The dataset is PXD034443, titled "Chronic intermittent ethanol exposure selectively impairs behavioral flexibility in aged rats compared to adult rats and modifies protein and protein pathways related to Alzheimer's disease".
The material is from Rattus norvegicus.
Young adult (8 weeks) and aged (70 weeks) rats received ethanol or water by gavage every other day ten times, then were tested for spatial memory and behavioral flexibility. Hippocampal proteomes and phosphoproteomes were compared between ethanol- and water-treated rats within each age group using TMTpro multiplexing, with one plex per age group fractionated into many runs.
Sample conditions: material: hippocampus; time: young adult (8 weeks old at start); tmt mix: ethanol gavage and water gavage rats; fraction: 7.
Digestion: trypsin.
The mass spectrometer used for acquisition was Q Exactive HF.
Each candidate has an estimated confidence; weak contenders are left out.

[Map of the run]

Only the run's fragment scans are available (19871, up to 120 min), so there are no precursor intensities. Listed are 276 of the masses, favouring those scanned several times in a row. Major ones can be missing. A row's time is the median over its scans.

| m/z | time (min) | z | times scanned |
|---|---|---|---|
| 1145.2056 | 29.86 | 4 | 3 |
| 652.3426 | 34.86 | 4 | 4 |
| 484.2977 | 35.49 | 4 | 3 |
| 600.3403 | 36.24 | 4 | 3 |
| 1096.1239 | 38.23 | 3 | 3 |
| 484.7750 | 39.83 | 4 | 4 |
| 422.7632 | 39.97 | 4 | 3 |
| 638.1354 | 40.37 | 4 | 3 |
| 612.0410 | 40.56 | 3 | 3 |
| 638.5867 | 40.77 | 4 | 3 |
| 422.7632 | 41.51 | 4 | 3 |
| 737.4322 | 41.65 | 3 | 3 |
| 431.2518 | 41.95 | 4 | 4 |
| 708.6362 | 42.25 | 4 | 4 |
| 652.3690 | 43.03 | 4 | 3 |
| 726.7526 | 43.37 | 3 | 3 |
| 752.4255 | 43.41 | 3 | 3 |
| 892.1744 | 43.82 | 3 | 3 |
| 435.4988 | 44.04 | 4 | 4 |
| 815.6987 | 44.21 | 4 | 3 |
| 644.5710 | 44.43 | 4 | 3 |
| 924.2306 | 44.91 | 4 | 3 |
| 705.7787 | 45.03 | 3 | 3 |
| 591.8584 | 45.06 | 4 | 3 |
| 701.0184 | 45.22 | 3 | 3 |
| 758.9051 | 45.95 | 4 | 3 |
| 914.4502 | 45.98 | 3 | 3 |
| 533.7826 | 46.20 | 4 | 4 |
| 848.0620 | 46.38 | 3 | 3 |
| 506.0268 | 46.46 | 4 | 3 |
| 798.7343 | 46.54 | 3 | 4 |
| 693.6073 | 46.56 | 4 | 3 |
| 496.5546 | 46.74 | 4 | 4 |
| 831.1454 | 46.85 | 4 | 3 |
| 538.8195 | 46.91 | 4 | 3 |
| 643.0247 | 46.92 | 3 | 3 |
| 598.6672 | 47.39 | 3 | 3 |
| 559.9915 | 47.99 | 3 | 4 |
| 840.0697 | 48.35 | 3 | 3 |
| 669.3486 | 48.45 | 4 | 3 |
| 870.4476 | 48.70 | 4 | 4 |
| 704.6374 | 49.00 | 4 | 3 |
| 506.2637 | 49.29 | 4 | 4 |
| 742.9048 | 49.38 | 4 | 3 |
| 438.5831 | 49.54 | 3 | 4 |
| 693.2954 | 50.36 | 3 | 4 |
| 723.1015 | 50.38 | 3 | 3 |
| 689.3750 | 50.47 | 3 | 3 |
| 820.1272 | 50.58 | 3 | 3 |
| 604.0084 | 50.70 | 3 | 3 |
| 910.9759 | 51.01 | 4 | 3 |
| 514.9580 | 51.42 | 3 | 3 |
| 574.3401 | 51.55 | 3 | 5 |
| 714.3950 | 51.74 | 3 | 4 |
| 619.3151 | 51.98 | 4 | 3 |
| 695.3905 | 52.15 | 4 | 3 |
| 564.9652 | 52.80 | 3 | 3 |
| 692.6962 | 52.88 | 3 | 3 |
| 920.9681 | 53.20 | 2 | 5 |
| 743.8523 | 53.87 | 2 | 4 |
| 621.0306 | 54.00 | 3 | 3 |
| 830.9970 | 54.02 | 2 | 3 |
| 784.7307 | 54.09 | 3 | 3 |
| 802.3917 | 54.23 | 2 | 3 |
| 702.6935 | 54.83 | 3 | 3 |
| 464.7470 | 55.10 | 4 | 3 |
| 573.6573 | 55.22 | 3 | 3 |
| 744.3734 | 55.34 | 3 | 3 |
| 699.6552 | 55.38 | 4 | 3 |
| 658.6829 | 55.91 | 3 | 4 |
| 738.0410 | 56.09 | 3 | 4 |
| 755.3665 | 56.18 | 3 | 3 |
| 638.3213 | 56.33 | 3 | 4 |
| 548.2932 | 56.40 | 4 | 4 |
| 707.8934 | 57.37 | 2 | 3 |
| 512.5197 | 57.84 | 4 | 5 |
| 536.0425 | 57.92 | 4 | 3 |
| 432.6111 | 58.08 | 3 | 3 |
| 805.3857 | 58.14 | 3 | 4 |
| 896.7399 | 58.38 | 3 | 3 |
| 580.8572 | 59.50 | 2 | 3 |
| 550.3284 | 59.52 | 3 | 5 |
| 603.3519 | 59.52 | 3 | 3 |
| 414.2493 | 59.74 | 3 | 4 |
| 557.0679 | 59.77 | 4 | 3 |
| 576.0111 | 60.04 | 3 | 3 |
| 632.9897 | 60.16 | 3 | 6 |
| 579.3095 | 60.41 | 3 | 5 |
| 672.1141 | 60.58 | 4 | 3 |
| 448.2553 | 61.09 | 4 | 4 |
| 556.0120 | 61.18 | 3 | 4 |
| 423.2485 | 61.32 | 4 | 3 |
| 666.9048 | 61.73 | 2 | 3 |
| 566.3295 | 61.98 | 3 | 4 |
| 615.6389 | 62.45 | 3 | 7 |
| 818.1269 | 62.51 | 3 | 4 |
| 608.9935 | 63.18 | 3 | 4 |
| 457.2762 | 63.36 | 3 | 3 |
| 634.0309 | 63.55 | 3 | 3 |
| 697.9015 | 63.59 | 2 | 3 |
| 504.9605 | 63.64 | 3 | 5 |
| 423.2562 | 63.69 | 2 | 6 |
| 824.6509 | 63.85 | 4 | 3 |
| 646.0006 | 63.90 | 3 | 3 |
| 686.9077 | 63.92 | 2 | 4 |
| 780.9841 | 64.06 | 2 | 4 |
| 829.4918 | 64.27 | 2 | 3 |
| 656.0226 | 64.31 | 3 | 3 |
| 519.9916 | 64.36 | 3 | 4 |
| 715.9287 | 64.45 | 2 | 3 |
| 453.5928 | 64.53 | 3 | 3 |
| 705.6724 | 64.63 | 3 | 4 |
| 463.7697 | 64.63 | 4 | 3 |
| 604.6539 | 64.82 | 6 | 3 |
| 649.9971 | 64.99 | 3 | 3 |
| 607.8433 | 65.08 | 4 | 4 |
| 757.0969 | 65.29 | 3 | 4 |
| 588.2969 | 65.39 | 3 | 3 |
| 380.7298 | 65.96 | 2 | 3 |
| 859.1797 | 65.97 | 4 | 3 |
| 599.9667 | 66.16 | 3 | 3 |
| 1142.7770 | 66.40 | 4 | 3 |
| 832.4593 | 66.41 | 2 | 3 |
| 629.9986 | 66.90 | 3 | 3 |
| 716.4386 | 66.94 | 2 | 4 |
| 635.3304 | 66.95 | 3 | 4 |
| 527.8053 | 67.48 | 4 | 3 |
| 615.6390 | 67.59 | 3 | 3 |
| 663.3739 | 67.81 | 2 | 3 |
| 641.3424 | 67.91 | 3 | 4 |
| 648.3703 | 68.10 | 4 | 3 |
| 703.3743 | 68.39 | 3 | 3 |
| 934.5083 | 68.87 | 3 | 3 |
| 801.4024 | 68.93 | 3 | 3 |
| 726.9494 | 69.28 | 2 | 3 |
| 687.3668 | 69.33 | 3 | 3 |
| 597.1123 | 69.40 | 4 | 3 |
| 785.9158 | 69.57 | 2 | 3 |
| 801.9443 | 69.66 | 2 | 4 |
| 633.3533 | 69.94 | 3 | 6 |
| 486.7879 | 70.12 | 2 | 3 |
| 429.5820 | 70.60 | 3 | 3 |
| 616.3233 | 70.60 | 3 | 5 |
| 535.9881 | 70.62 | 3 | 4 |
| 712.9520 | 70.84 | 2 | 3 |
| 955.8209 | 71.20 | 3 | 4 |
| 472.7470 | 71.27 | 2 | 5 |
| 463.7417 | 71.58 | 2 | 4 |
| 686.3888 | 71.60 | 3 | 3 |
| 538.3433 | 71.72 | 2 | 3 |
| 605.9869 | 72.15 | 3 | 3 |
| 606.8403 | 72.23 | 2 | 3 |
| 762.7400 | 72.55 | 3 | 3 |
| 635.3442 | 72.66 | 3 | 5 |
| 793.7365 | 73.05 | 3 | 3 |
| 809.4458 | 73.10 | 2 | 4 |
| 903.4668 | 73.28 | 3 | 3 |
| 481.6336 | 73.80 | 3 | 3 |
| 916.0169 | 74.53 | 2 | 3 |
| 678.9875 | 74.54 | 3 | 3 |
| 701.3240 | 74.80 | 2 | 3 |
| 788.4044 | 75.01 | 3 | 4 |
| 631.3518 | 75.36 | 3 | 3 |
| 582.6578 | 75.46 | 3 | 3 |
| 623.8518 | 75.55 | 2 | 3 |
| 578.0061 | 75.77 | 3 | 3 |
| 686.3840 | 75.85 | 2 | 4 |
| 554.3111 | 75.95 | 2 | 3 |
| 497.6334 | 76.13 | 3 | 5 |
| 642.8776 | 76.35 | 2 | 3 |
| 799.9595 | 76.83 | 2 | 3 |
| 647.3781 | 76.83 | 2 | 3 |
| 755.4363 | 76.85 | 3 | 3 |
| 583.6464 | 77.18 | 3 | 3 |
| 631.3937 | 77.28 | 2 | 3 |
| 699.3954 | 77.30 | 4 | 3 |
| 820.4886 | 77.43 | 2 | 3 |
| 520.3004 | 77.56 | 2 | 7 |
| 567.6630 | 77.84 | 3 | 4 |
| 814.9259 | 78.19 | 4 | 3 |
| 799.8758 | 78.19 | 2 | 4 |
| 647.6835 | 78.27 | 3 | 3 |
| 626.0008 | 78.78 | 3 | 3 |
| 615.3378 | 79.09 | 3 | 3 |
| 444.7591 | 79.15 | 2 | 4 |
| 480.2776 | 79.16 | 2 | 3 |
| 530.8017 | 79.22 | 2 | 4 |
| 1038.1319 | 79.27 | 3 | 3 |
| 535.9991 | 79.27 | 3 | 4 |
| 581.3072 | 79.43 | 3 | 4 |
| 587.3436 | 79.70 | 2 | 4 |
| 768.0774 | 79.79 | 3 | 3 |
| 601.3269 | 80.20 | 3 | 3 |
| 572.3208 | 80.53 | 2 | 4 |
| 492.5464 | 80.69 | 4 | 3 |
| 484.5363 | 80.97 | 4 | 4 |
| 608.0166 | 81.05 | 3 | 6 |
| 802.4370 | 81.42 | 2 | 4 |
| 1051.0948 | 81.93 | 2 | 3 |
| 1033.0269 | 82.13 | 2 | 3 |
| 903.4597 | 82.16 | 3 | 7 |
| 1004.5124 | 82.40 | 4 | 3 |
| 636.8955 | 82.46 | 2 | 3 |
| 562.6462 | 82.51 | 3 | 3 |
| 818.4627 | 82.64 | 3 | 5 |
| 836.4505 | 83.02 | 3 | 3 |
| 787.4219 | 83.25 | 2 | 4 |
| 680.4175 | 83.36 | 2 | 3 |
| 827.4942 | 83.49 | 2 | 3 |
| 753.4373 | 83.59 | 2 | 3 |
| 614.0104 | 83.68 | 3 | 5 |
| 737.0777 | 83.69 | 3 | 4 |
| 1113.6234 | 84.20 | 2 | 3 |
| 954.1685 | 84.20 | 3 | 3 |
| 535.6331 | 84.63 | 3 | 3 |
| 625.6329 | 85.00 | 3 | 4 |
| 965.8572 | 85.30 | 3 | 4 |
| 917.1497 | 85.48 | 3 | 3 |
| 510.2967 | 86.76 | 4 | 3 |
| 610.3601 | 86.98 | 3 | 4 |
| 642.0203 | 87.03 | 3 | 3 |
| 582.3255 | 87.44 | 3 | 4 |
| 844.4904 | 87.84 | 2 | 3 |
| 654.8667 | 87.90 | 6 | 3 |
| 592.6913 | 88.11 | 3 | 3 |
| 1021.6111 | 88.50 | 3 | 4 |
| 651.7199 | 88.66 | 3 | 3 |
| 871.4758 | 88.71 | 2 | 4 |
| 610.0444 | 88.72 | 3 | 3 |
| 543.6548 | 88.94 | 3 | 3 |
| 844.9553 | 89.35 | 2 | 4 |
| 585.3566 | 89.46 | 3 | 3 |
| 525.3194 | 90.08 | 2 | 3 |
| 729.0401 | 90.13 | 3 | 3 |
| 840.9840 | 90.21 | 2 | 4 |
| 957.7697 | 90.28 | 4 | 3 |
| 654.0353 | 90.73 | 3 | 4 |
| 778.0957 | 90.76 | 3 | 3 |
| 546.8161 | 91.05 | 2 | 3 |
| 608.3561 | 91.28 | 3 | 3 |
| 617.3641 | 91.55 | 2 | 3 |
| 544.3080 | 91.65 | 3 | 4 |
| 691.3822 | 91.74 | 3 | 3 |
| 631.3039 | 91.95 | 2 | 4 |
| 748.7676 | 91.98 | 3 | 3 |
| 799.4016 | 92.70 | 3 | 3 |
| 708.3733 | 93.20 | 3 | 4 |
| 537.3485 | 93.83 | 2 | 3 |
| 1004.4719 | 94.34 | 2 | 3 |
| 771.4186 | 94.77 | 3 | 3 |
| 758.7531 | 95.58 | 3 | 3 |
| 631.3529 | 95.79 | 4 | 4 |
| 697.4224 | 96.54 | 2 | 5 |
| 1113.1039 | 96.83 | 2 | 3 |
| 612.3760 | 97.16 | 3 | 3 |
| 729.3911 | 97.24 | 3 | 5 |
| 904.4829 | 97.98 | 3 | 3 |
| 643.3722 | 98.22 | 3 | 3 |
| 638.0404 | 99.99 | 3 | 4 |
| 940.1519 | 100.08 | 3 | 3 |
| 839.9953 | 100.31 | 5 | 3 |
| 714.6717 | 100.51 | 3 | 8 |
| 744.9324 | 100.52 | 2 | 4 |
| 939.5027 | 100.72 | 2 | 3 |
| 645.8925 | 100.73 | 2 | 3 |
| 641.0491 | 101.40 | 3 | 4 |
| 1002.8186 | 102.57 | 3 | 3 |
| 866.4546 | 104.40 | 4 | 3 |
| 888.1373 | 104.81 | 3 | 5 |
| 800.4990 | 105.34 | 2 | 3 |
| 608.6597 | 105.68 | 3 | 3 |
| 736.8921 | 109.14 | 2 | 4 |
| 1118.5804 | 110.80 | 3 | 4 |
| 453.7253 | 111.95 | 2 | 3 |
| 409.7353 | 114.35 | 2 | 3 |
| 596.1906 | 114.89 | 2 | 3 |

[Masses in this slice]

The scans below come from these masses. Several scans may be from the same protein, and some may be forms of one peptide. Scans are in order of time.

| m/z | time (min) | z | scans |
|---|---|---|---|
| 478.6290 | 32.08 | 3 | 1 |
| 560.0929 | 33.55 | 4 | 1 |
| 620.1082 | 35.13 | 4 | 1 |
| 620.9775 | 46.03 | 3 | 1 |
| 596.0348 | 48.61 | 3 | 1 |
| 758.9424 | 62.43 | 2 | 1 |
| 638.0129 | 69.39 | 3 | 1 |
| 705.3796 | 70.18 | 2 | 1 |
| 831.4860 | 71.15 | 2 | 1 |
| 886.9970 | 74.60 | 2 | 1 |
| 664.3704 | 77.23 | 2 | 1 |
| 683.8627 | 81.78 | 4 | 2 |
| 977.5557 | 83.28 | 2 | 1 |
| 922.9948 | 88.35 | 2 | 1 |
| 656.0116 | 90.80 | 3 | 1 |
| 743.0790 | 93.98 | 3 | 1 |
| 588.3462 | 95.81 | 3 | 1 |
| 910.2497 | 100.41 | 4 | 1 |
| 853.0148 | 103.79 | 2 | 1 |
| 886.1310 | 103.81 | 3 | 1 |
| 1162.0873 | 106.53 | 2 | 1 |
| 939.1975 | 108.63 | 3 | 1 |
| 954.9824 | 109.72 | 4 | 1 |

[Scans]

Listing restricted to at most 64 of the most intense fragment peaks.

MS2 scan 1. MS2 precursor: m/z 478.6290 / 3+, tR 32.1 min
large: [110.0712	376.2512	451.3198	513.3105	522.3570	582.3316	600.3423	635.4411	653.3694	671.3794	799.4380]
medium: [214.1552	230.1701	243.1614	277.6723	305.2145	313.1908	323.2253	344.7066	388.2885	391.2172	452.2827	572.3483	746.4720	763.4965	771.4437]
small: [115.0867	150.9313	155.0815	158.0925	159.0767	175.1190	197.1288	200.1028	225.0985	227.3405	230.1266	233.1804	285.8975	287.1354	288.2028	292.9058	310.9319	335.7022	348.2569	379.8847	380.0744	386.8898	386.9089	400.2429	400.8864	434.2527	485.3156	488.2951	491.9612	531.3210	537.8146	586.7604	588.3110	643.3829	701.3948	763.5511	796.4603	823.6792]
Potential peptides:
  (tmtpro)-AHSAQIAK(tmtpro): firm, 99%
Protein: Kinesin heavy chain isoform 5C (Kif5c, P56536)
Identified fragments:
110.0712,imm. H
159.0767,SA internal
200.1028,AQ internal
225.0985,HS internal
287.1354,SAQ internal
305.2145,whole tag
348.2569,a1+
376.2512,b1+
391.2172,b5-H2O++
451.3198,y1+
452.2827,y6-H2O++
485.3156,a2+
513.3105,b2+
522.3570,y2+
572.3483,a3+
582.3316,b3-H2O+
600.3423,b3+
635.4411,y3+
643.3829,a4+
653.3694,b4-H2O+
671.3794,b4+
746.4720,y4-NH3+
763.4965,y4+
771.4437,a5+
799.4380,b5+

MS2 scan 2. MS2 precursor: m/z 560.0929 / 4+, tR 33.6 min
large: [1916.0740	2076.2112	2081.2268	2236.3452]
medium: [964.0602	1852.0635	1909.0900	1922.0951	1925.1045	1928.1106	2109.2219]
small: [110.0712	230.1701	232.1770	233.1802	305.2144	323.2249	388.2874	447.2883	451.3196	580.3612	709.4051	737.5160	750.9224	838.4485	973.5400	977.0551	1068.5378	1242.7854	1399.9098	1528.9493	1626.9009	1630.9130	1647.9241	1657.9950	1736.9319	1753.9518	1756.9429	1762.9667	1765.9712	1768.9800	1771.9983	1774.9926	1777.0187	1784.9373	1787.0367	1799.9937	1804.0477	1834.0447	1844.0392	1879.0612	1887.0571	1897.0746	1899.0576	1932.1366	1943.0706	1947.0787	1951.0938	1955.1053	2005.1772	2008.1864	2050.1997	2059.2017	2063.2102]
Potential peptides:
  (tmtpro)-K(tmtpro)K(tmtpro)TEEEEK(tmtpro): good, 90%
Protein: GRB10 interacting GYF protein 1 (Gigyf1, A0ABK0LD97)
Identified fragments:
305.2144,whole tag
451.3196,y1+
580.3612,y2+
709.4051,y3+
737.5160,b1+
750.9224,y7++
838.4485,y4+
1068.5378,y6+
1399.9098,b4+
1528.9493,b5+
1657.9950,b6+
1787.0367,b7+

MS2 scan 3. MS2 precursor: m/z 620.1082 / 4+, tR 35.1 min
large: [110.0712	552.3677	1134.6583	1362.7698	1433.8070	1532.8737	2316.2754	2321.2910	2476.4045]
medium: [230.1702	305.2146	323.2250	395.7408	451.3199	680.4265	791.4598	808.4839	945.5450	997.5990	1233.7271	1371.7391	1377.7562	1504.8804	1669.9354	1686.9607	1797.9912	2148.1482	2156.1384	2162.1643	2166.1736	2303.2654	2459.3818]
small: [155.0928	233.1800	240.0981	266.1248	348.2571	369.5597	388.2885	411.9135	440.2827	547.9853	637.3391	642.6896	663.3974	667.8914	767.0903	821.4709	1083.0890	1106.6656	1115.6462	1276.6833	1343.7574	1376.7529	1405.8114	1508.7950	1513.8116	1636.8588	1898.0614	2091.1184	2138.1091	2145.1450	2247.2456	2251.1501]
Potential peptides:
  (tmtpro)-MK(tmtpro)EHVEAVHQQTK(tmtpro): firm, 99%
Protein: XIAP associated factor 1 (Xaf1, A0A8I5ZLW0)
Identified fragments:
110.0712,imm. H
266.1248,HQ internal
305.2146,whole tag
395.7408,y4-H2O++
411.9135,b5+++
451.3199,y1+
552.3677,y2+
642.6896,b11+++
663.3974,y3-NH3+
680.4265,y3+
791.4598,y4-NH3+
808.4839,y4+
945.5450,y5+
997.5990,b3+
1106.6656,a4+
1115.6462,y7+
1134.6583,b4+
1233.7271,b5+
1343.7574,y9+
1362.7698,b6+
1405.8114,a7+
1433.8070,b7+
1504.8804,a8+
1532.8737,b8+
1669.9354,b9+
1797.9912,b10+

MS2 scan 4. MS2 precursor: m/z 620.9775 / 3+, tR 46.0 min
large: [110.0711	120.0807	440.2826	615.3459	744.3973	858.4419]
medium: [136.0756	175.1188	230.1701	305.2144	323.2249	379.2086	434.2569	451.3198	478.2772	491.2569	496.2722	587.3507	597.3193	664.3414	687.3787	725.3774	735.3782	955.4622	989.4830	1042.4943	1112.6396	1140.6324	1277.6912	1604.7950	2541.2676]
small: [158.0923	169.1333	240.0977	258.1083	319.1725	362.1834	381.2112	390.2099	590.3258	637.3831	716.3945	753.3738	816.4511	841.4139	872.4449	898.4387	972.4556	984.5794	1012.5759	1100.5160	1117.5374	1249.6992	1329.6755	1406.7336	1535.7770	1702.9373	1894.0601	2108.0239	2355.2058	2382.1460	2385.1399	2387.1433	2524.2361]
Potential peptides:
  (tmtpro)-FYEQMNGPVTAGSR: firm, 99%
Protein: Elongation factor 1-delta (Eef1d, A0A8I6GJH3)
Identified fragments:
120.0807,imm. F
136.0756,imm. Y
158.0923,y1-NH3+
175.1188,y1+
305.2144,whole tag
319.1725,y3+
390.2099,y4+
491.2569,y5+
587.3507,a2+
590.3258,y6+
615.3459,b2+
687.3787,y7+
716.3945,a3+
841.4139,y9-NH3+
858.4419,y9+
872.4449,b4+
972.4556,y10-NH3+
989.4830,y10+
1117.5374,b6+

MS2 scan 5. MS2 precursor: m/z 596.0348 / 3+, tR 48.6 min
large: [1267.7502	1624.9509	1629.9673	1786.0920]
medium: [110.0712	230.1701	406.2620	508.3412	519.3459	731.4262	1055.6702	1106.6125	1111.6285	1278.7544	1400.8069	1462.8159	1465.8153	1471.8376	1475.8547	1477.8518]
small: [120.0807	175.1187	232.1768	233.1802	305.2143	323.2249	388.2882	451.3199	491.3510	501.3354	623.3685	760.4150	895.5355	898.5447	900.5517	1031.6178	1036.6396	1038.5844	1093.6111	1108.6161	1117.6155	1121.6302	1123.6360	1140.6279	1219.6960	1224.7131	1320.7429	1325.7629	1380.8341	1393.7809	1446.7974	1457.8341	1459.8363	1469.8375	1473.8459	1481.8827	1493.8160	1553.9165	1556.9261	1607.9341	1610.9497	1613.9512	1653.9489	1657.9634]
Potential peptides:
  (tmtpro)-TIPDK(tmtpro)DGK(tmtpro): firm, 99%
Protein: Cytosolic 10-formyltetrahydrofolate dehydrogenase (Aldh1l1, P28037)
Identified fragments:
305.2143,whole tag
406.2620,b1+
451.3199,y1+
491.3510,a2+
501.3354,b2-H2O+
508.3412,y2+
519.3459,b2+
623.3685,y3+
731.4262,b4+
1055.6702,y4+
1267.7502,y6+
1278.7544,b6+
1380.8341,y7+
1786.0920,precursor+

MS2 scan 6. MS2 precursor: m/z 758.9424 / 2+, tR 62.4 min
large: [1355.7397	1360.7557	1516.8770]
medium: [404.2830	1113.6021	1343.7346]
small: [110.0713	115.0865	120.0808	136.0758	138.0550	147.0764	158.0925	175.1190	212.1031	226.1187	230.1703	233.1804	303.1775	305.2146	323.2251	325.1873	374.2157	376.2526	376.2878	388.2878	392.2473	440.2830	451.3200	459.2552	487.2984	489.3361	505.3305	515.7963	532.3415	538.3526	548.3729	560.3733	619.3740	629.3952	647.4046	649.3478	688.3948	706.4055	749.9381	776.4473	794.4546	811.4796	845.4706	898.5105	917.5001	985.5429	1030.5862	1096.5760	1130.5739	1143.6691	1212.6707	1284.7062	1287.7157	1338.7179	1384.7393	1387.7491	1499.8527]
Potential peptides:
  (tmtpro)-VQSSPNLLAAGR: firm, 99%
Protein: Sorbin and SH3 domain-containing protein 2 (Sorbs2, O35413)
Identified fragments:
158.0925,y1-NH3+
175.1190,y1+
303.1775,y3+
305.2146,whole tag
374.2157,y4+
376.2878,a1+
404.2830,b1+
487.2984,y5+
532.3415,b2+
619.3740,b3+
688.3948,b4-H2O+
706.4055,b4+
749.9381,precursor-H2O++
794.4546,y8-NH3+
811.4796,y8+
898.5105,y9+
917.5001,b6+
985.5429,y10+
1030.5862,b7+
1096.5760,y11-NH3+
1113.6021,y11+
1143.6691,b8+
1516.8770,precursor+

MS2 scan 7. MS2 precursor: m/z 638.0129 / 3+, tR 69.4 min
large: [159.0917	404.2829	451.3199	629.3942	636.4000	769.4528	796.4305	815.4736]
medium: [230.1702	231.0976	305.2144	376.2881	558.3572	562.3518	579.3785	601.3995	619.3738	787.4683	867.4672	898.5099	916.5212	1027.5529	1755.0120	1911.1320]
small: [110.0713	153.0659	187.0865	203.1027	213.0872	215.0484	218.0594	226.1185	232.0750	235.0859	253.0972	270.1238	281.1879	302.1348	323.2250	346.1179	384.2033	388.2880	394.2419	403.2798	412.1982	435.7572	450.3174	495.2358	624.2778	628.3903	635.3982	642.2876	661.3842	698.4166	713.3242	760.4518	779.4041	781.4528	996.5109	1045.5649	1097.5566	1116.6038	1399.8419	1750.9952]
Potential peptides:
  (tmtpro)-VPGAWTEAC(cam)GQK(tmtpro): firm, 99%
Protein: Cytosolic 10-formyltetrahydrofolate dehydrogenase (Aldh1l1, P28037)
Identified fragments:
159.0917,imm. W
203.1027,TE-CO internal
213.0872,TE-H2O internal
218.0594,C(cam)G internal
226.1185,PGA internal
231.0976,TE internal
232.0750,AC(cam) internal
302.1348,TEA internal
305.2144,whole tag
346.1179,C(cam)GQ internal
376.2881,a1+
404.2829,b1+
412.1982,PGAW internal
451.3199,y1+
558.3572,b3+
562.3518,y2-NH3+
579.3785,y2+
601.3995,a4+
619.3738,y3-NH3+
629.3942,b4+
636.4000,y3+
642.2876,PGAWTE internal
779.4041,y4-NH3+
796.4305,y4+
815.4736,b5+
867.4672,y5+
898.5099,b6-H2O+
916.5212,b6+
996.5109,y6+
1027.5529,b7-H2O+
1045.5649,b7+
1097.5566,y7+
1116.6038,b8+

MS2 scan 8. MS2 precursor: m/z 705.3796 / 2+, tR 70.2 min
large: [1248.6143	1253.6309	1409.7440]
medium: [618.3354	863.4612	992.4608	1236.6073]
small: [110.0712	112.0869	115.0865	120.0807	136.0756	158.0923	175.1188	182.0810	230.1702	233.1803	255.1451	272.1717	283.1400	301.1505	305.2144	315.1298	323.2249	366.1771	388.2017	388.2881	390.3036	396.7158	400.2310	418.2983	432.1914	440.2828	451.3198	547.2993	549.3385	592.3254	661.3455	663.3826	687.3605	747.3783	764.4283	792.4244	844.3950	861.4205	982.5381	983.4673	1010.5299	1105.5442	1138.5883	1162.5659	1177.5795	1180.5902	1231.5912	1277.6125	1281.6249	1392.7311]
Potential peptides:
  (tmtpro)-LMNEAFQPR: firm, 99%
Protein: Archaemetzincin-2 (Amz2, Q400C7)
Identified fragments:
112.0869,imm. R-NH3
120.0807,imm. F
158.0923,y1-NH3+
175.1188,y1+
255.1451,y2-NH3+
272.1717,y2+
305.2144,whole tag
315.1298,NEA internal
390.3036,a1+
400.2310,y3+
418.2983,b1+
547.2993,y4+
549.3385,b2+
618.3354,y5+
663.3826,b3+
747.3783,y6+
764.4283,a4+
792.4244,b4+
844.3950,y7-NH3+
861.4205,y7+
863.4612,b5+
982.5381,a6+
992.4608,y8+
1010.5299,b6+
1138.5883,b7+
1409.7440,precursor+

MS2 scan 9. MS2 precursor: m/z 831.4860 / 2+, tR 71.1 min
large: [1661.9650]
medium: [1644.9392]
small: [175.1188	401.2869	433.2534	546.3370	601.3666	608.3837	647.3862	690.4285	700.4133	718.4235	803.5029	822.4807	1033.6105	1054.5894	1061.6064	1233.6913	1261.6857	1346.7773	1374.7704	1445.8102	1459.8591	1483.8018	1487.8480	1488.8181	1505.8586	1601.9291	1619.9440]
Potential peptides:
  (tmtpro)-FRPLNEAEILR: firm, 99%
Protein: Kinesin heavy chain isoform 5C (Kif5c, P56536)
Identified fragments:
175.1188,y1+
401.2869,y3+
601.3666,y5+
608.3837,b2+
822.4807,precursor-H2O++
1033.6105,a6+
1054.5894,y9+
1061.6064,b6+
1233.6913,a8+
1261.6857,b8+
1346.7773,a9+
1374.7704,b9+
1459.8591,a10+
1487.8480,b10+
1661.9650,precursor+

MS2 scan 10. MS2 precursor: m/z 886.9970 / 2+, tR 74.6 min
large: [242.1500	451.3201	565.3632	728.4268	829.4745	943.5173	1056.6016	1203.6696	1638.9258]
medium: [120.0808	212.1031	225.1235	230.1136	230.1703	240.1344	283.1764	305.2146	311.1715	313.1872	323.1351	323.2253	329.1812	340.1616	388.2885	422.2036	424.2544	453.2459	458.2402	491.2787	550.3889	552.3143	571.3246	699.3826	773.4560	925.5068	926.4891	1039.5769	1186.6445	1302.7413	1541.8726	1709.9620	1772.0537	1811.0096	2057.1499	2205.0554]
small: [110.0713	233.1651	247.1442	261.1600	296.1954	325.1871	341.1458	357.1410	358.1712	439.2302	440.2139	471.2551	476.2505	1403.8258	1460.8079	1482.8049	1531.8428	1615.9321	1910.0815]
Potential peptides:
  LQAGTVFINTYNK(tmtpro): firm, 99%
Protein: Cytosolic 10-formyltetrahydrofolate dehydrogenase (Aldh1l1, P28037)
Identified fragments:
120.0808,imm. F
212.1031,AGT-H2O internal
225.1235,b2-NH3+
230.1136,AGT internal
233.1651,FI-CO internal
242.1500,b2+
247.1442,VF internal
261.1600,FI internal
305.2146,whole tag
311.1715,INT-H2O internal
313.1872,b3+
329.1812,INT internal
358.1712,QAGT internal
451.3201,y1+
453.2459,b5-H2O+
471.2551,b5+
476.2505,FINT internal
552.3143,b6-H2O+
565.3632,y2+
699.3826,b7-H2O+
728.4268,y3+
829.4745,y4+
925.5068,y5-H2O+
926.4891,y5-NH3+
943.5173,y5+
1039.5769,y6-NH3+
1056.6016,y6+
1186.6445,y7-NH3+
1203.6696,y7+
1302.7413,y8+
1460.8079,y10+
1531.8428,y11+

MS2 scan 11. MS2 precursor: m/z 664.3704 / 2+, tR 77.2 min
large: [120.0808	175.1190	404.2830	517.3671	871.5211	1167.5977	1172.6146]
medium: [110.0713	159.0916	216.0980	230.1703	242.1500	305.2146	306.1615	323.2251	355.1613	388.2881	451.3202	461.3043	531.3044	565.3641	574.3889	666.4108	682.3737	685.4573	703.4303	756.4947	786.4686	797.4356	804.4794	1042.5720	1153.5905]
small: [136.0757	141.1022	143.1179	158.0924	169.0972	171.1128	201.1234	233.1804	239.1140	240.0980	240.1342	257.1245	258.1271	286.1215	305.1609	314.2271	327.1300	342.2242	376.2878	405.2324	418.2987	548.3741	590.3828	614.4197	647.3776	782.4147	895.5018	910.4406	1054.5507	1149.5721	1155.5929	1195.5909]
Potential peptides:
  (tmtpro)-ISYEWAVR: good, 90%
Protein: Pogo transposable element derived with ZNF domain (Pogz, A0ABK0LDR4)
Identified fragments:
136.0757,imm. Y
158.0924,y1-NH3+
159.0916,imm. W
175.1190,y1+
305.2146,whole tag
418.2987,b1+
531.3044,y4+
797.4356,b4+
910.4406,y7+
1054.5507,b6+

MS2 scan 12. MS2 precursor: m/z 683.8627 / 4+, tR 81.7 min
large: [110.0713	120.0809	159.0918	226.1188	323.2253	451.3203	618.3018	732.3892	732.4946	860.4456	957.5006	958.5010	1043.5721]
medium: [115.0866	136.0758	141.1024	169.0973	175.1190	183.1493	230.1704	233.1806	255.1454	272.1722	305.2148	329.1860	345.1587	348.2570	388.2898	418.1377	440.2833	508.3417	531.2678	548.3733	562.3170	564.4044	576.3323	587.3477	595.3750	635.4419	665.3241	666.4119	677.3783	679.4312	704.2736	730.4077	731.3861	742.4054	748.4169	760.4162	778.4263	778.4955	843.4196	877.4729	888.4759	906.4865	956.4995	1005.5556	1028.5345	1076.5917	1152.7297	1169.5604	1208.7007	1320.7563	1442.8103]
Potential peptides: no peptide assigned

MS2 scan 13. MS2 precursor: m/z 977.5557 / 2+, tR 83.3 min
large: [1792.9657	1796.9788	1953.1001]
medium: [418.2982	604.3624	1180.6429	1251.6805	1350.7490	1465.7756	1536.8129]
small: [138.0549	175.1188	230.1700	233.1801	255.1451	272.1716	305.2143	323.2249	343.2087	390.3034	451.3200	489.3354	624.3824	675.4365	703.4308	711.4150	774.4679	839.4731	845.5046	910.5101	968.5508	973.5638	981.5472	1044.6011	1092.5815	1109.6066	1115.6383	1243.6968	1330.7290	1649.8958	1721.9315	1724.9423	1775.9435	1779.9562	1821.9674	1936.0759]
Potential peptides:
  (tmtpro)-LADVAAQAAQSPALAPR: firm, 99%
Protein: Elongation factor 1-delta (Eef1d, A0A8I6GJH3)
Identified fragments:
175.1188,y1+
255.1451,y2-NH3+
272.1716,y2+
305.2143,whole tag
343.2087,y3+
390.3034,a1+
418.2982,b1+
489.3354,b2+
604.3624,b3+
624.3824,y6+
675.4365,a4+
703.4308,b4+
711.4150,y7+
774.4679,b5+
839.4731,y8+
845.5046,b6+
910.5101,y9+
968.5508,precursor-H2O++
973.5638,b7+
981.5472,y10+
1044.6011,b8+
1092.5815,y11-NH3+
1109.6066,y11+
1115.6383,b9+
1180.6429,y12+
1243.6968,b10+
1251.6805,y13+
1330.7290,b11+
1350.7490,y14+
1465.7756,y15+
1536.8129,y16+

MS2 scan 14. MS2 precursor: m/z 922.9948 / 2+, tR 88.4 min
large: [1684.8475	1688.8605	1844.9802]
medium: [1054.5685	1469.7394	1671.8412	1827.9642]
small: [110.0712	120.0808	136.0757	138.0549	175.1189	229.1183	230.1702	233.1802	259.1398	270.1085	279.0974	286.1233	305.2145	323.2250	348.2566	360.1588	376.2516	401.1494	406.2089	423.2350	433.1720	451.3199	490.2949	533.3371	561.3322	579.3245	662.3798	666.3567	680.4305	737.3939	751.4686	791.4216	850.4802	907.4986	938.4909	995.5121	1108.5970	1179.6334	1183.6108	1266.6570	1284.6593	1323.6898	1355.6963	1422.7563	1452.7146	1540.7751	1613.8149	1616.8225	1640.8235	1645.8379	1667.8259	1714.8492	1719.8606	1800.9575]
Potential peptides:
  (tmtpro)-ANATEFGLASGVFTR: firm, 99%
Protein: Cytosolic 10-formyltetrahydrofolate dehydrogenase (Aldh1l1, P28037)
Identified fragments:
120.0808,imm. F
175.1189,y1+
259.1398,y2-NH3+
305.2145,whole tag
348.2566,a1+
376.2516,b1+
406.2089,y3-NH3+
423.2350,y3+
490.2949,b2+
533.3371,a3+
561.3322,b3+
579.3245,y5+
662.3798,b4+
666.3567,y6+
737.3939,y7+
791.4216,b5+
850.4802,y8+
907.4986,y9+
938.4909,b6+
995.5121,b7+
1054.5685,y10+
1108.5970,b8+
1179.6334,b9+
1183.6108,y11+
1266.6570,b10+
1284.6593,y12+
1323.6898,b11+
1355.6963,y13+
1422.7563,b12+
1452.7146,y14-NH3+
1469.7394,y14+
1844.9802,precursor+

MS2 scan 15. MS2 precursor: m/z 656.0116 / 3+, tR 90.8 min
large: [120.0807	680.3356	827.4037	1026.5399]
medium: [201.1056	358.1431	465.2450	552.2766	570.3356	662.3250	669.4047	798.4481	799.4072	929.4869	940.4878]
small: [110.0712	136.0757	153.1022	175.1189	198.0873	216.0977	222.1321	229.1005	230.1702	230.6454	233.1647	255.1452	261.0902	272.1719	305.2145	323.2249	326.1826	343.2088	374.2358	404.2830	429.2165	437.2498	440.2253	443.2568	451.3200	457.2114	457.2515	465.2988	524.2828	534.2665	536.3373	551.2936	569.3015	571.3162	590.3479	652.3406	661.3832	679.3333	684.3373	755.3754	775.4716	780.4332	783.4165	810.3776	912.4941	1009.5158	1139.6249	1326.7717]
Potential peptides:
  (tmtpro)-C(cam)SQFIPMEVINAPR: firm, 99%
Protein: Cytosolic 10-formyltetrahydrofolate dehydrogenase (Aldh1l1, P28037)
Identified fragments:
120.0807,imm. F
175.1189,y1+
198.0873,SQ-H2O internal
201.1056,PM-CO internal
216.0977,SQ internal
229.1005,PM internal
255.1452,y2-NH3+
261.0902,ME internal
272.1719,y2+
305.2145,whole tag
326.1826,y3-NH3+
343.2088,y3+
358.1431,PME internal
437.2498,a1+
440.2253,y4-NH3+
457.2114,PMEV internal
457.2515,y4+
465.2450,b1+
524.2828,a2+
534.2665,b2-H2O+
552.2766,b2+
570.3356,y5+
652.3406,a3+
662.3250,b3-H2O+
669.4047,y6+
680.3356,b3+
684.3373,PMEVIN internal
780.4332,y7-H2O+
798.4481,y7+
799.4072,a4+
810.3776,b4-NH3+
827.4037,b4+
912.4941,a5+
929.4869,y8+
940.4878,b5+
1009.5158,y9-NH3+
1026.5399,y9+
1139.6249,y10+

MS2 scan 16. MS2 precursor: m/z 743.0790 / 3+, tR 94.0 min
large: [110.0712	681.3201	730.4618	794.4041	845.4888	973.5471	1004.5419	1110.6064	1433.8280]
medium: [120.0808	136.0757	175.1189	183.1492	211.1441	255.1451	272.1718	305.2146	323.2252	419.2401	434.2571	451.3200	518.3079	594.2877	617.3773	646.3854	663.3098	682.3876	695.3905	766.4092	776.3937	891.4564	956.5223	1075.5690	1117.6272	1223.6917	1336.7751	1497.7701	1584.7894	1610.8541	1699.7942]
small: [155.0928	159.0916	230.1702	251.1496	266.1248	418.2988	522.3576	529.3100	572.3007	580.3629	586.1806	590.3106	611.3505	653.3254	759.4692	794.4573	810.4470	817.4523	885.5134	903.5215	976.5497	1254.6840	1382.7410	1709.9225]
Potential peptides:
  (tmtpro)-EC(cam)SIPLLHQDLVVFPR: firm, 99%
Protein: Complement factor H (Cfh, Q91YB6)
Identified fragments:
110.0712,imm. H
120.0808,imm. F
175.1189,y1+
183.1492,IP-CO internal
211.1441,IP internal
251.1496,LH internal
255.1451,y2-NH3+
266.1248,HQ internal
272.1718,y2+
305.2146,whole tag
419.2401,y3+
434.2571,b1+
518.3079,y4+
594.2877,b2+
617.3773,y5+
653.3254,a3+
663.3098,b3-H2O+
681.3201,b3+
730.4618,y6+
766.4092,a4+
776.3937,b4-H2O+
794.4041,b4+
845.4888,y7+
891.4564,b5+
956.5223,y8-NH3+
973.5471,y8+
976.5497,a6+
1004.5419,b6+
1110.6064,y9+
1117.6272,b7+
1223.6917,y10+
1254.6840,b8+
1336.7751,y11+
1382.7410,b9+
1433.8280,y12+
1497.7701,b10+
1610.8541,b11+
1709.9225,b12+

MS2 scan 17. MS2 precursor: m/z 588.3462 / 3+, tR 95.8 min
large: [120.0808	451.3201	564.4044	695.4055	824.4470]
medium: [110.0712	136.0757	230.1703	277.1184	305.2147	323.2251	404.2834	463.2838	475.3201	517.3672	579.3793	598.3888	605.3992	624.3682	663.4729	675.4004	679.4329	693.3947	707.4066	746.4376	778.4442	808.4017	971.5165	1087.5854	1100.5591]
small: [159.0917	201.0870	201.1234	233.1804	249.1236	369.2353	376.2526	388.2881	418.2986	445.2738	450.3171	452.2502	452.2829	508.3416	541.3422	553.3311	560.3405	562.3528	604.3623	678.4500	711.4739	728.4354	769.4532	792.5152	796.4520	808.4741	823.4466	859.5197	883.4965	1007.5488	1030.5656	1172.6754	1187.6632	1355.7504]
Potential peptides:
  (tmtpro)-FTAAEFEVLK(tmtpro): firm, 99%
Protein: Intraflagellar transport 52 (Ift52, D4A5T7)
Identified fragments:
120.0808,imm. F
201.0870,AE internal
249.1236,EF-CO internal
277.1184,EF internal
305.2147,whole tag
451.3201,y1+
452.2829,b1+
553.3311,b2+
564.4044,y2+
624.3682,b3+
663.4729,y3+
695.4055,b4+
792.5152,y4+
796.4520,a5+
824.4470,b5+
971.5165,b6+
1100.5591,b7+

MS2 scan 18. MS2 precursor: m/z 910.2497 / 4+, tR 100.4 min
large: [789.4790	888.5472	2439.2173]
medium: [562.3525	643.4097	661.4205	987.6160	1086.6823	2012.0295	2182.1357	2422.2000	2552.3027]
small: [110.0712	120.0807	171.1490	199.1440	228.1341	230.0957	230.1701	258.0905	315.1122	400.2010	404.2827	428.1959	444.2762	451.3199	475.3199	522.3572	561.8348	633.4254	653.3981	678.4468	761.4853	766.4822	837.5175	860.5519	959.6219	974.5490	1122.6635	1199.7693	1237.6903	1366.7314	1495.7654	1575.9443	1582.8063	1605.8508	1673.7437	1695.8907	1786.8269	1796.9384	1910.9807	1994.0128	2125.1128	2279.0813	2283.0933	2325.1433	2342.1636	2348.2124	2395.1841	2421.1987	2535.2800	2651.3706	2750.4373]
Potential peptides:
  (tmtpro)-VASVQVVVIPC(cam)GITNTLSEEDREALMAK(tmtpro): firm, 99%
Protein: Bifunctional glutamate/proline--tRNA ligase (Eprs1, A0A8I6GJ92)
Identified fragments:
171.1490,VV-CO internal
199.1440,VV internal
228.1341,VQ internal
230.0957,PC(cam)-CO internal
258.0905,PC(cam) internal
315.1122,PC(cam)G internal
404.2827,b1+
428.1959,IPC(cam)G internal
451.3199,y1+
475.3199,b2+
522.3572,y2+
561.8348,y7++
562.3525,b3+
633.4254,a4+
643.4097,b4-H2O+
653.3981,y3+
661.4205,b4+
761.4853,a5+
766.4822,y4+
789.4790,b5+
837.5175,y5+
860.5519,a6+
888.5472,b6+
959.6219,a7+
987.6160,b7+
1086.6823,b8+
1122.6635,y7+
1199.7693,b9+
1237.6903,y8+
1366.7314,y9+
1495.7654,y10+
1582.8063,y11+
1695.8907,y12+
1796.9384,y13+
1910.9807,y14+
1994.0128,y15-H2O+
2012.0295,y15+
2125.1128,y16+
2182.1357,y17+
2325.1433,y18-NH3+
2342.1636,y18+
2421.1987,y19-H2O+
2422.2000,y19-NH3+
2439.2173,y19+
2535.2800,y20-NH3+
2552.3027,y20+
2651.3706,y21+
2750.4373,y22+

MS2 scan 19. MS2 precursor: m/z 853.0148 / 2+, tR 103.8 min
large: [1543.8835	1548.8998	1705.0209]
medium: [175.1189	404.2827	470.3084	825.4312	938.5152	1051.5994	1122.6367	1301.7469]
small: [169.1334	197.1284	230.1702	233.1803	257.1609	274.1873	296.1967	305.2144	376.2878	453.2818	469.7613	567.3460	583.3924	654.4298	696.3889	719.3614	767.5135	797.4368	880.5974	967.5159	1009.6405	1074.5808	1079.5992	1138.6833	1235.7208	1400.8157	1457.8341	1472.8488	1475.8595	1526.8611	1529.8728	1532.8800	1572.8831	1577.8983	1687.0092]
Potential peptides:
  (tmtpro)-VYEELLAIPVVR: firm, 99%
Protein: Bifunctional glutamate/proline--tRNA ligase (Eprs1, A0A8I6GJ92)
Identified fragments:
175.1189,y1+
257.1609,y2-NH3+
274.1873,y2+
296.1967,PVV internal
305.2144,whole tag
376.2878,a1+
404.2827,b1+
453.2818,y4-NH3+
470.3084,y4+
567.3460,b2+
583.3924,y5+
654.4298,y6+
696.3889,b3+
767.5135,y7+
797.4368,a4+
825.4312,b4+
880.5974,y8+
938.5152,b5+
1009.6405,y9+
1051.5994,b6+
1122.6367,b7+
1138.6833,y10+
1235.7208,b8+
1301.7469,y11+
1705.0209,precursor+

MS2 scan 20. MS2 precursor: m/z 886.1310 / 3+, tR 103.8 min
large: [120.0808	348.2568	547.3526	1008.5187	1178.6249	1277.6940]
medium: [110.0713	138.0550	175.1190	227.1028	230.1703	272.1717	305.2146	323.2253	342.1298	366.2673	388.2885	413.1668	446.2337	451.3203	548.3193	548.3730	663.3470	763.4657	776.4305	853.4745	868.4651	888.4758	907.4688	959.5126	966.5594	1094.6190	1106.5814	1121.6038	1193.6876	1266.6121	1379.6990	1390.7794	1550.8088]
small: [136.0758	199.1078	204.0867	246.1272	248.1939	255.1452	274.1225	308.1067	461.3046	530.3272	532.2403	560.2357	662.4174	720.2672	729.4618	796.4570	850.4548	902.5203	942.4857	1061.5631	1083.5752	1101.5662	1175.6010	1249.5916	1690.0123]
Potential peptides:
  NK(tmtpro)PEDAFC(cam)IVGITMIDLYPR: firm, 99%
Protein: Archaemetzincin-2 (Amz2, Q400C7)
Identified fragments:
120.0808,imm. F
136.0758,imm. Y
175.1190,y1+
199.1078,PE-CO internal
227.1028,PE internal
246.1272,C(cam)I-CO internal
255.1452,y2-NH3+
272.1717,y2+
274.1225,C(cam)I internal
305.2146,whole tag
308.1067,FC(cam) internal
342.1298,PED internal
413.1668,PEDA internal
530.3272,b2-NH3+
547.3526,b2+
548.3193,y4+
560.2357,PEDAF internal
663.3470,y5+
720.2672,PEDAFC(cam) internal
776.4305,y6+
888.4758,b5+
907.4688,y7+
959.5126,b6+
1008.5187,y8+
1106.5814,b7+
1121.6038,y9+
1178.6249,y10+
1249.5916,b8-NH3+
1266.6121,b8+
1277.6940,y11+
1379.6990,b9+
1390.7794,y12+
1550.8088,y13+

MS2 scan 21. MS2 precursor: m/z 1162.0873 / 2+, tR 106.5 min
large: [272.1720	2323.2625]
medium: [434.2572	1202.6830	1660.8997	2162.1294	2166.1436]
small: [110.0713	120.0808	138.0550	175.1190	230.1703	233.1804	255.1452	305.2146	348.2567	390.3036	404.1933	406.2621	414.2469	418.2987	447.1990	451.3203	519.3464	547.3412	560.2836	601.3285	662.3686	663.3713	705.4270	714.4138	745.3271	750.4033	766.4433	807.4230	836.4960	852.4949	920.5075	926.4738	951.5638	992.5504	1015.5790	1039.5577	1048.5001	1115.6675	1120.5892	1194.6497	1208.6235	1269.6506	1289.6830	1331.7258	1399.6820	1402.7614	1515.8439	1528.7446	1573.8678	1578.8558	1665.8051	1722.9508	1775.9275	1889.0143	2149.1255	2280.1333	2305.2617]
Potential peptides:
  (tmtpro)-LTWFVNEGLVDGWDDPR: firm, 99%
Protein: Bifunctional glutamate/proline--tRNA ligase (Eprs1, A0A8I6GJ92)
Identified fragments:
120.0808,imm. F
175.1190,y1+
255.1452,y2-NH3+
272.1720,y2+
305.2146,whole tag
390.3036,a1+
418.2987,b1+
519.3464,b2+
705.4270,b3+
745.3271,y6+
852.4949,b4+
951.5638,b5+
1194.6497,b7+
1578.8558,b11+

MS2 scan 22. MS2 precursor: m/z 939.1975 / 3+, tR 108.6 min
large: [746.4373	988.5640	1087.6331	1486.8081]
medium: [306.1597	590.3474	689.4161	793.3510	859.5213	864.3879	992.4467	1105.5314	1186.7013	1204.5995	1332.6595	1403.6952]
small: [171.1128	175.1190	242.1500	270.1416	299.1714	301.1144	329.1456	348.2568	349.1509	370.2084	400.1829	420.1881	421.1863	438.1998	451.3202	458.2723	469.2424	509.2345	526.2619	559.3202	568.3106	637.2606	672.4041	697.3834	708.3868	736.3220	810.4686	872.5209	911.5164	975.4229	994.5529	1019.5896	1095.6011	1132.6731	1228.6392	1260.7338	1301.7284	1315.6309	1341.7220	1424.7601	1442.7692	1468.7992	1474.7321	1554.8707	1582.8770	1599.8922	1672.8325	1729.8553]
Potential peptides:
  (tmtpro)-GFTSLTTTDLTLQLFSLLTPVSR: good, 90%
Protein: FRY microtubule binding protein (Fry, A0A096MKB4)
Identified fragments:
175.1190,y1+
458.2723,y4+
559.3202,y5+
672.4041,y6+
697.3834,b4+
810.4686,b5+
872.5209,y8+
911.5164,b6+
994.5529,b7-H2O+
1019.5896,y9+
1095.6011,b8-H2O+
1132.6731,y10+
1228.6392,b9+
1260.7338,y11+
1341.7220,b10+
1424.7601,b11-H2O+
1442.7692,b11+
Another precursor seems to contribute: (tmtpro)-GLDVGLEVVDNALLALQGPTAAQVLQAGVTDDMR [z=4] - y2+ 306.1597, y3+ 421.1863, b3+ 590.3474, y5+ 637.2606, b4+ 689.4161, b5+ 746.4373, y7+ 793.3510, b6+ 859.5213, y8+ 864.3879, b7+ 988.5640, y9+ 992.4467, b8+ 1087.6331, y10+ 1105.5314, b9+ 1186.7013, y11+ 1204.5995, b10+ 1301.7284, y12+ 1332.6595, y13+ 1403.6952, y14+ 1474.7321, b12+ 1486.8081, b13+ 1599.8922, y16+ 1672.8325, y17+ 1729.8553

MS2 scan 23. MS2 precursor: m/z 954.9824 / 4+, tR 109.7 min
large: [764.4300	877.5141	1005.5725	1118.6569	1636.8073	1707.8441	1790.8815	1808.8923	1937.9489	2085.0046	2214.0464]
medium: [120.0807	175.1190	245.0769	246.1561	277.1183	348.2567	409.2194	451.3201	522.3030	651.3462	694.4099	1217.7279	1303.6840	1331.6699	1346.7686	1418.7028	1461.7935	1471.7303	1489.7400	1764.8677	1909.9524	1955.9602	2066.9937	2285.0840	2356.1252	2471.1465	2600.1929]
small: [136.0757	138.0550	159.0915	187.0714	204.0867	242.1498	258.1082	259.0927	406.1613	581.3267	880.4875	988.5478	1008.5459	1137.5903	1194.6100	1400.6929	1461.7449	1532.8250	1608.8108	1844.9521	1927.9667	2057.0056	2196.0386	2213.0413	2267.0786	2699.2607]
Potential peptides:
  (tmtpro)-EFLWQEGHSAFATFEEAADEVLQILELYAR: firm, 99%
Protein: Bifunctional glutamate/proline--tRNA ligase (Eprs1, A0A8I6GJ92)
Identified fragments:
120.0807,imm. F
136.0757,imm. Y
159.0915,imm. W
175.1190,y1+
187.0714,EG internal
242.1498,LQ internal
245.0769,DE internal
246.1561,y2+
258.1082,QE internal
259.0927,EE internal
277.1183,FE internal
406.1613,FEE internal
409.2194,y3+
522.3030,y4+
581.3267,b2+
651.3462,y5+
694.4099,b3+
764.4300,y6+
877.5141,y7+
880.4875,b4+
988.5478,y8-NH3+
1005.5725,y8+
1008.5459,b5+
1118.6569,y9+
1137.5903,b6+
1194.6100,b7+
1217.7279,y10+
1303.6840,a8+
1331.6699,b8+
1346.7686,y11+
1400.6929,b9-H2O+
1418.7028,b9+
1461.7449,a10+
1461.7935,y12+
1471.7303,b10-H2O+
1489.7400,b10+
1532.8250,y13+
1608.8108,a11+
1636.8073,b11+
1707.8441,b12+
1790.8815,b13-H2O+
1808.8923,b13+
1927.9667,a14+
1937.9489,b14-H2O+
1955.9602,b14+
2057.0056,a15+
2066.9937,b15-H2O+
2085.0046,b15+
2196.0386,b16-H2O+
2214.0464,b16+
2267.0786,b17-H2O+
2285.0840,b17+
2356.1252,b18+
2471.1465,b19+
2600.1929,b20+
2699.2607,b21+

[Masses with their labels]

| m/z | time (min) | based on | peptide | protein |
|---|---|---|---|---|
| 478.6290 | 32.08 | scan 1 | (tmtpro)-AHSAQIAK(tmtpro) | Kif5c |
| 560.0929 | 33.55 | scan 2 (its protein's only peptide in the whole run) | (tmtpro)-K(tmtpro)K(tmtpro)TEEEEK(tmtpro) | Gigyf1 (rests on one peptide) |
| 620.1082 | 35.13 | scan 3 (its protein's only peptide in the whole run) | (tmtpro)-MK(tmtpro)EHVEAVHQQTK(tmtpro) | Xaf1 (rests on one peptide) |
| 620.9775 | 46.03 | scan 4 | (tmtpro)-FYEQMNGPVTAGSR | Eef1d |
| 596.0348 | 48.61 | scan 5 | (tmtpro)-TIPDK(tmtpro)DGK(tmtpro) | Aldh1l1 |
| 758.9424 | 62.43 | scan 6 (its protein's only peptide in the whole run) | (tmtpro)-VQSSPNLLAAGR | Sorbs2 (rests on one peptide) |
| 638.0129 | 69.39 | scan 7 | (tmtpro)-VPGAWTEAC(cam)GQK(tmtpro) | Aldh1l1 |
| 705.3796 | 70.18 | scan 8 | (tmtpro)-LMNEAFQPR | Amz2 |
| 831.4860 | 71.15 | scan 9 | (tmtpro)-FRPLNEAEILR | Kif5c |
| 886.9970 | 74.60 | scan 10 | LQAGTVFINTYNK(tmtpro) | Aldh1l1 |
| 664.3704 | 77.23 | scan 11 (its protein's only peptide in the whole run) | (tmtpro)-ISYEWAVR | Pogz (rests on one peptide) |
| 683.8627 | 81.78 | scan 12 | no label | - |
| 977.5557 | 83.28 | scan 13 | (tmtpro)-LADVAAQAAQSPALAPR | Eef1d |
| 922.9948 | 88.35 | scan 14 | (tmtpro)-ANATEFGLASGVFTR | Aldh1l1 |
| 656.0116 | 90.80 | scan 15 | (tmtpro)-C(cam)SQFIPMEVINAPR | Aldh1l1 |
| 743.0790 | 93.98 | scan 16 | (tmtpro)-EC(cam)SIPLLHQDLVVFPR | Cfh |
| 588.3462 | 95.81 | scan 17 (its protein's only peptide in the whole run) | (tmtpro)-FTAAEFEVLK(tmtpro) | Ift52 (rests on one peptide) |
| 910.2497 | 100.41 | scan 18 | (tmtpro)-VASVQVVVIPC(cam)GITNTLSEEDREALMAK(tmtpro) | Eprs1 |
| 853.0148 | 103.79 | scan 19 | (tmtpro)-VYEELLAIPVVR | Eprs1 |
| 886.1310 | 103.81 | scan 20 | NK(tmtpro)PEDAFC(cam)IVGITMIDLYPR | Amz2 |
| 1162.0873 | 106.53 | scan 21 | (tmtpro)-LTWFVNEGLVDGWDDPR | Eprs1 |
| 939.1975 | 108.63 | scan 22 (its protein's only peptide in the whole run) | (tmtpro)-GFTSLTTTDLTLQLFSLLTPVSR | Fry (rests on one peptide) |
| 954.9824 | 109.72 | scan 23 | (tmtpro)-EFLWQEGHSAFATFEEAADEVLQILELYAR | Eprs1 |

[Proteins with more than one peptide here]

- Scans 1 and 9: 2 peptides of Kinesin heavy chain isoform 5C (Kif5c, P56536). These scans cover residues 15-25 and 916-923 of its 955 residues.
- Scans 4 and 13: 2 peptides of Elongation factor 1-delta (Eef1d, A0A8I6GJH3). These scans cover residues 136-152 and 400-413 of its 675 residues.
- Scans 5, 7, 10, 14 and 15: 5 peptides of Cytosolic 10-formyltetrahydrofolate dehydrogenase (Aldh1l1, P28037). These scans cover residues 31-38, 86-99, 230-241, 827-841 and 853-865 of its 902 residues.
- Scans 8 and 20: 2 peptides of Archaemetzincin-2 (Amz2, Q400C7). These scans cover residues 36-44 and 162-181 of its 359 residues.
- Scans 18, 19, 21 and 23: 4 peptides of Bifunctional glutamate/proline--tRNA ligase (Eprs1, A0A8I6GJ92). These scans cover residues 438-454, 1173-1214 and 1306-1333 of its 1519 residues.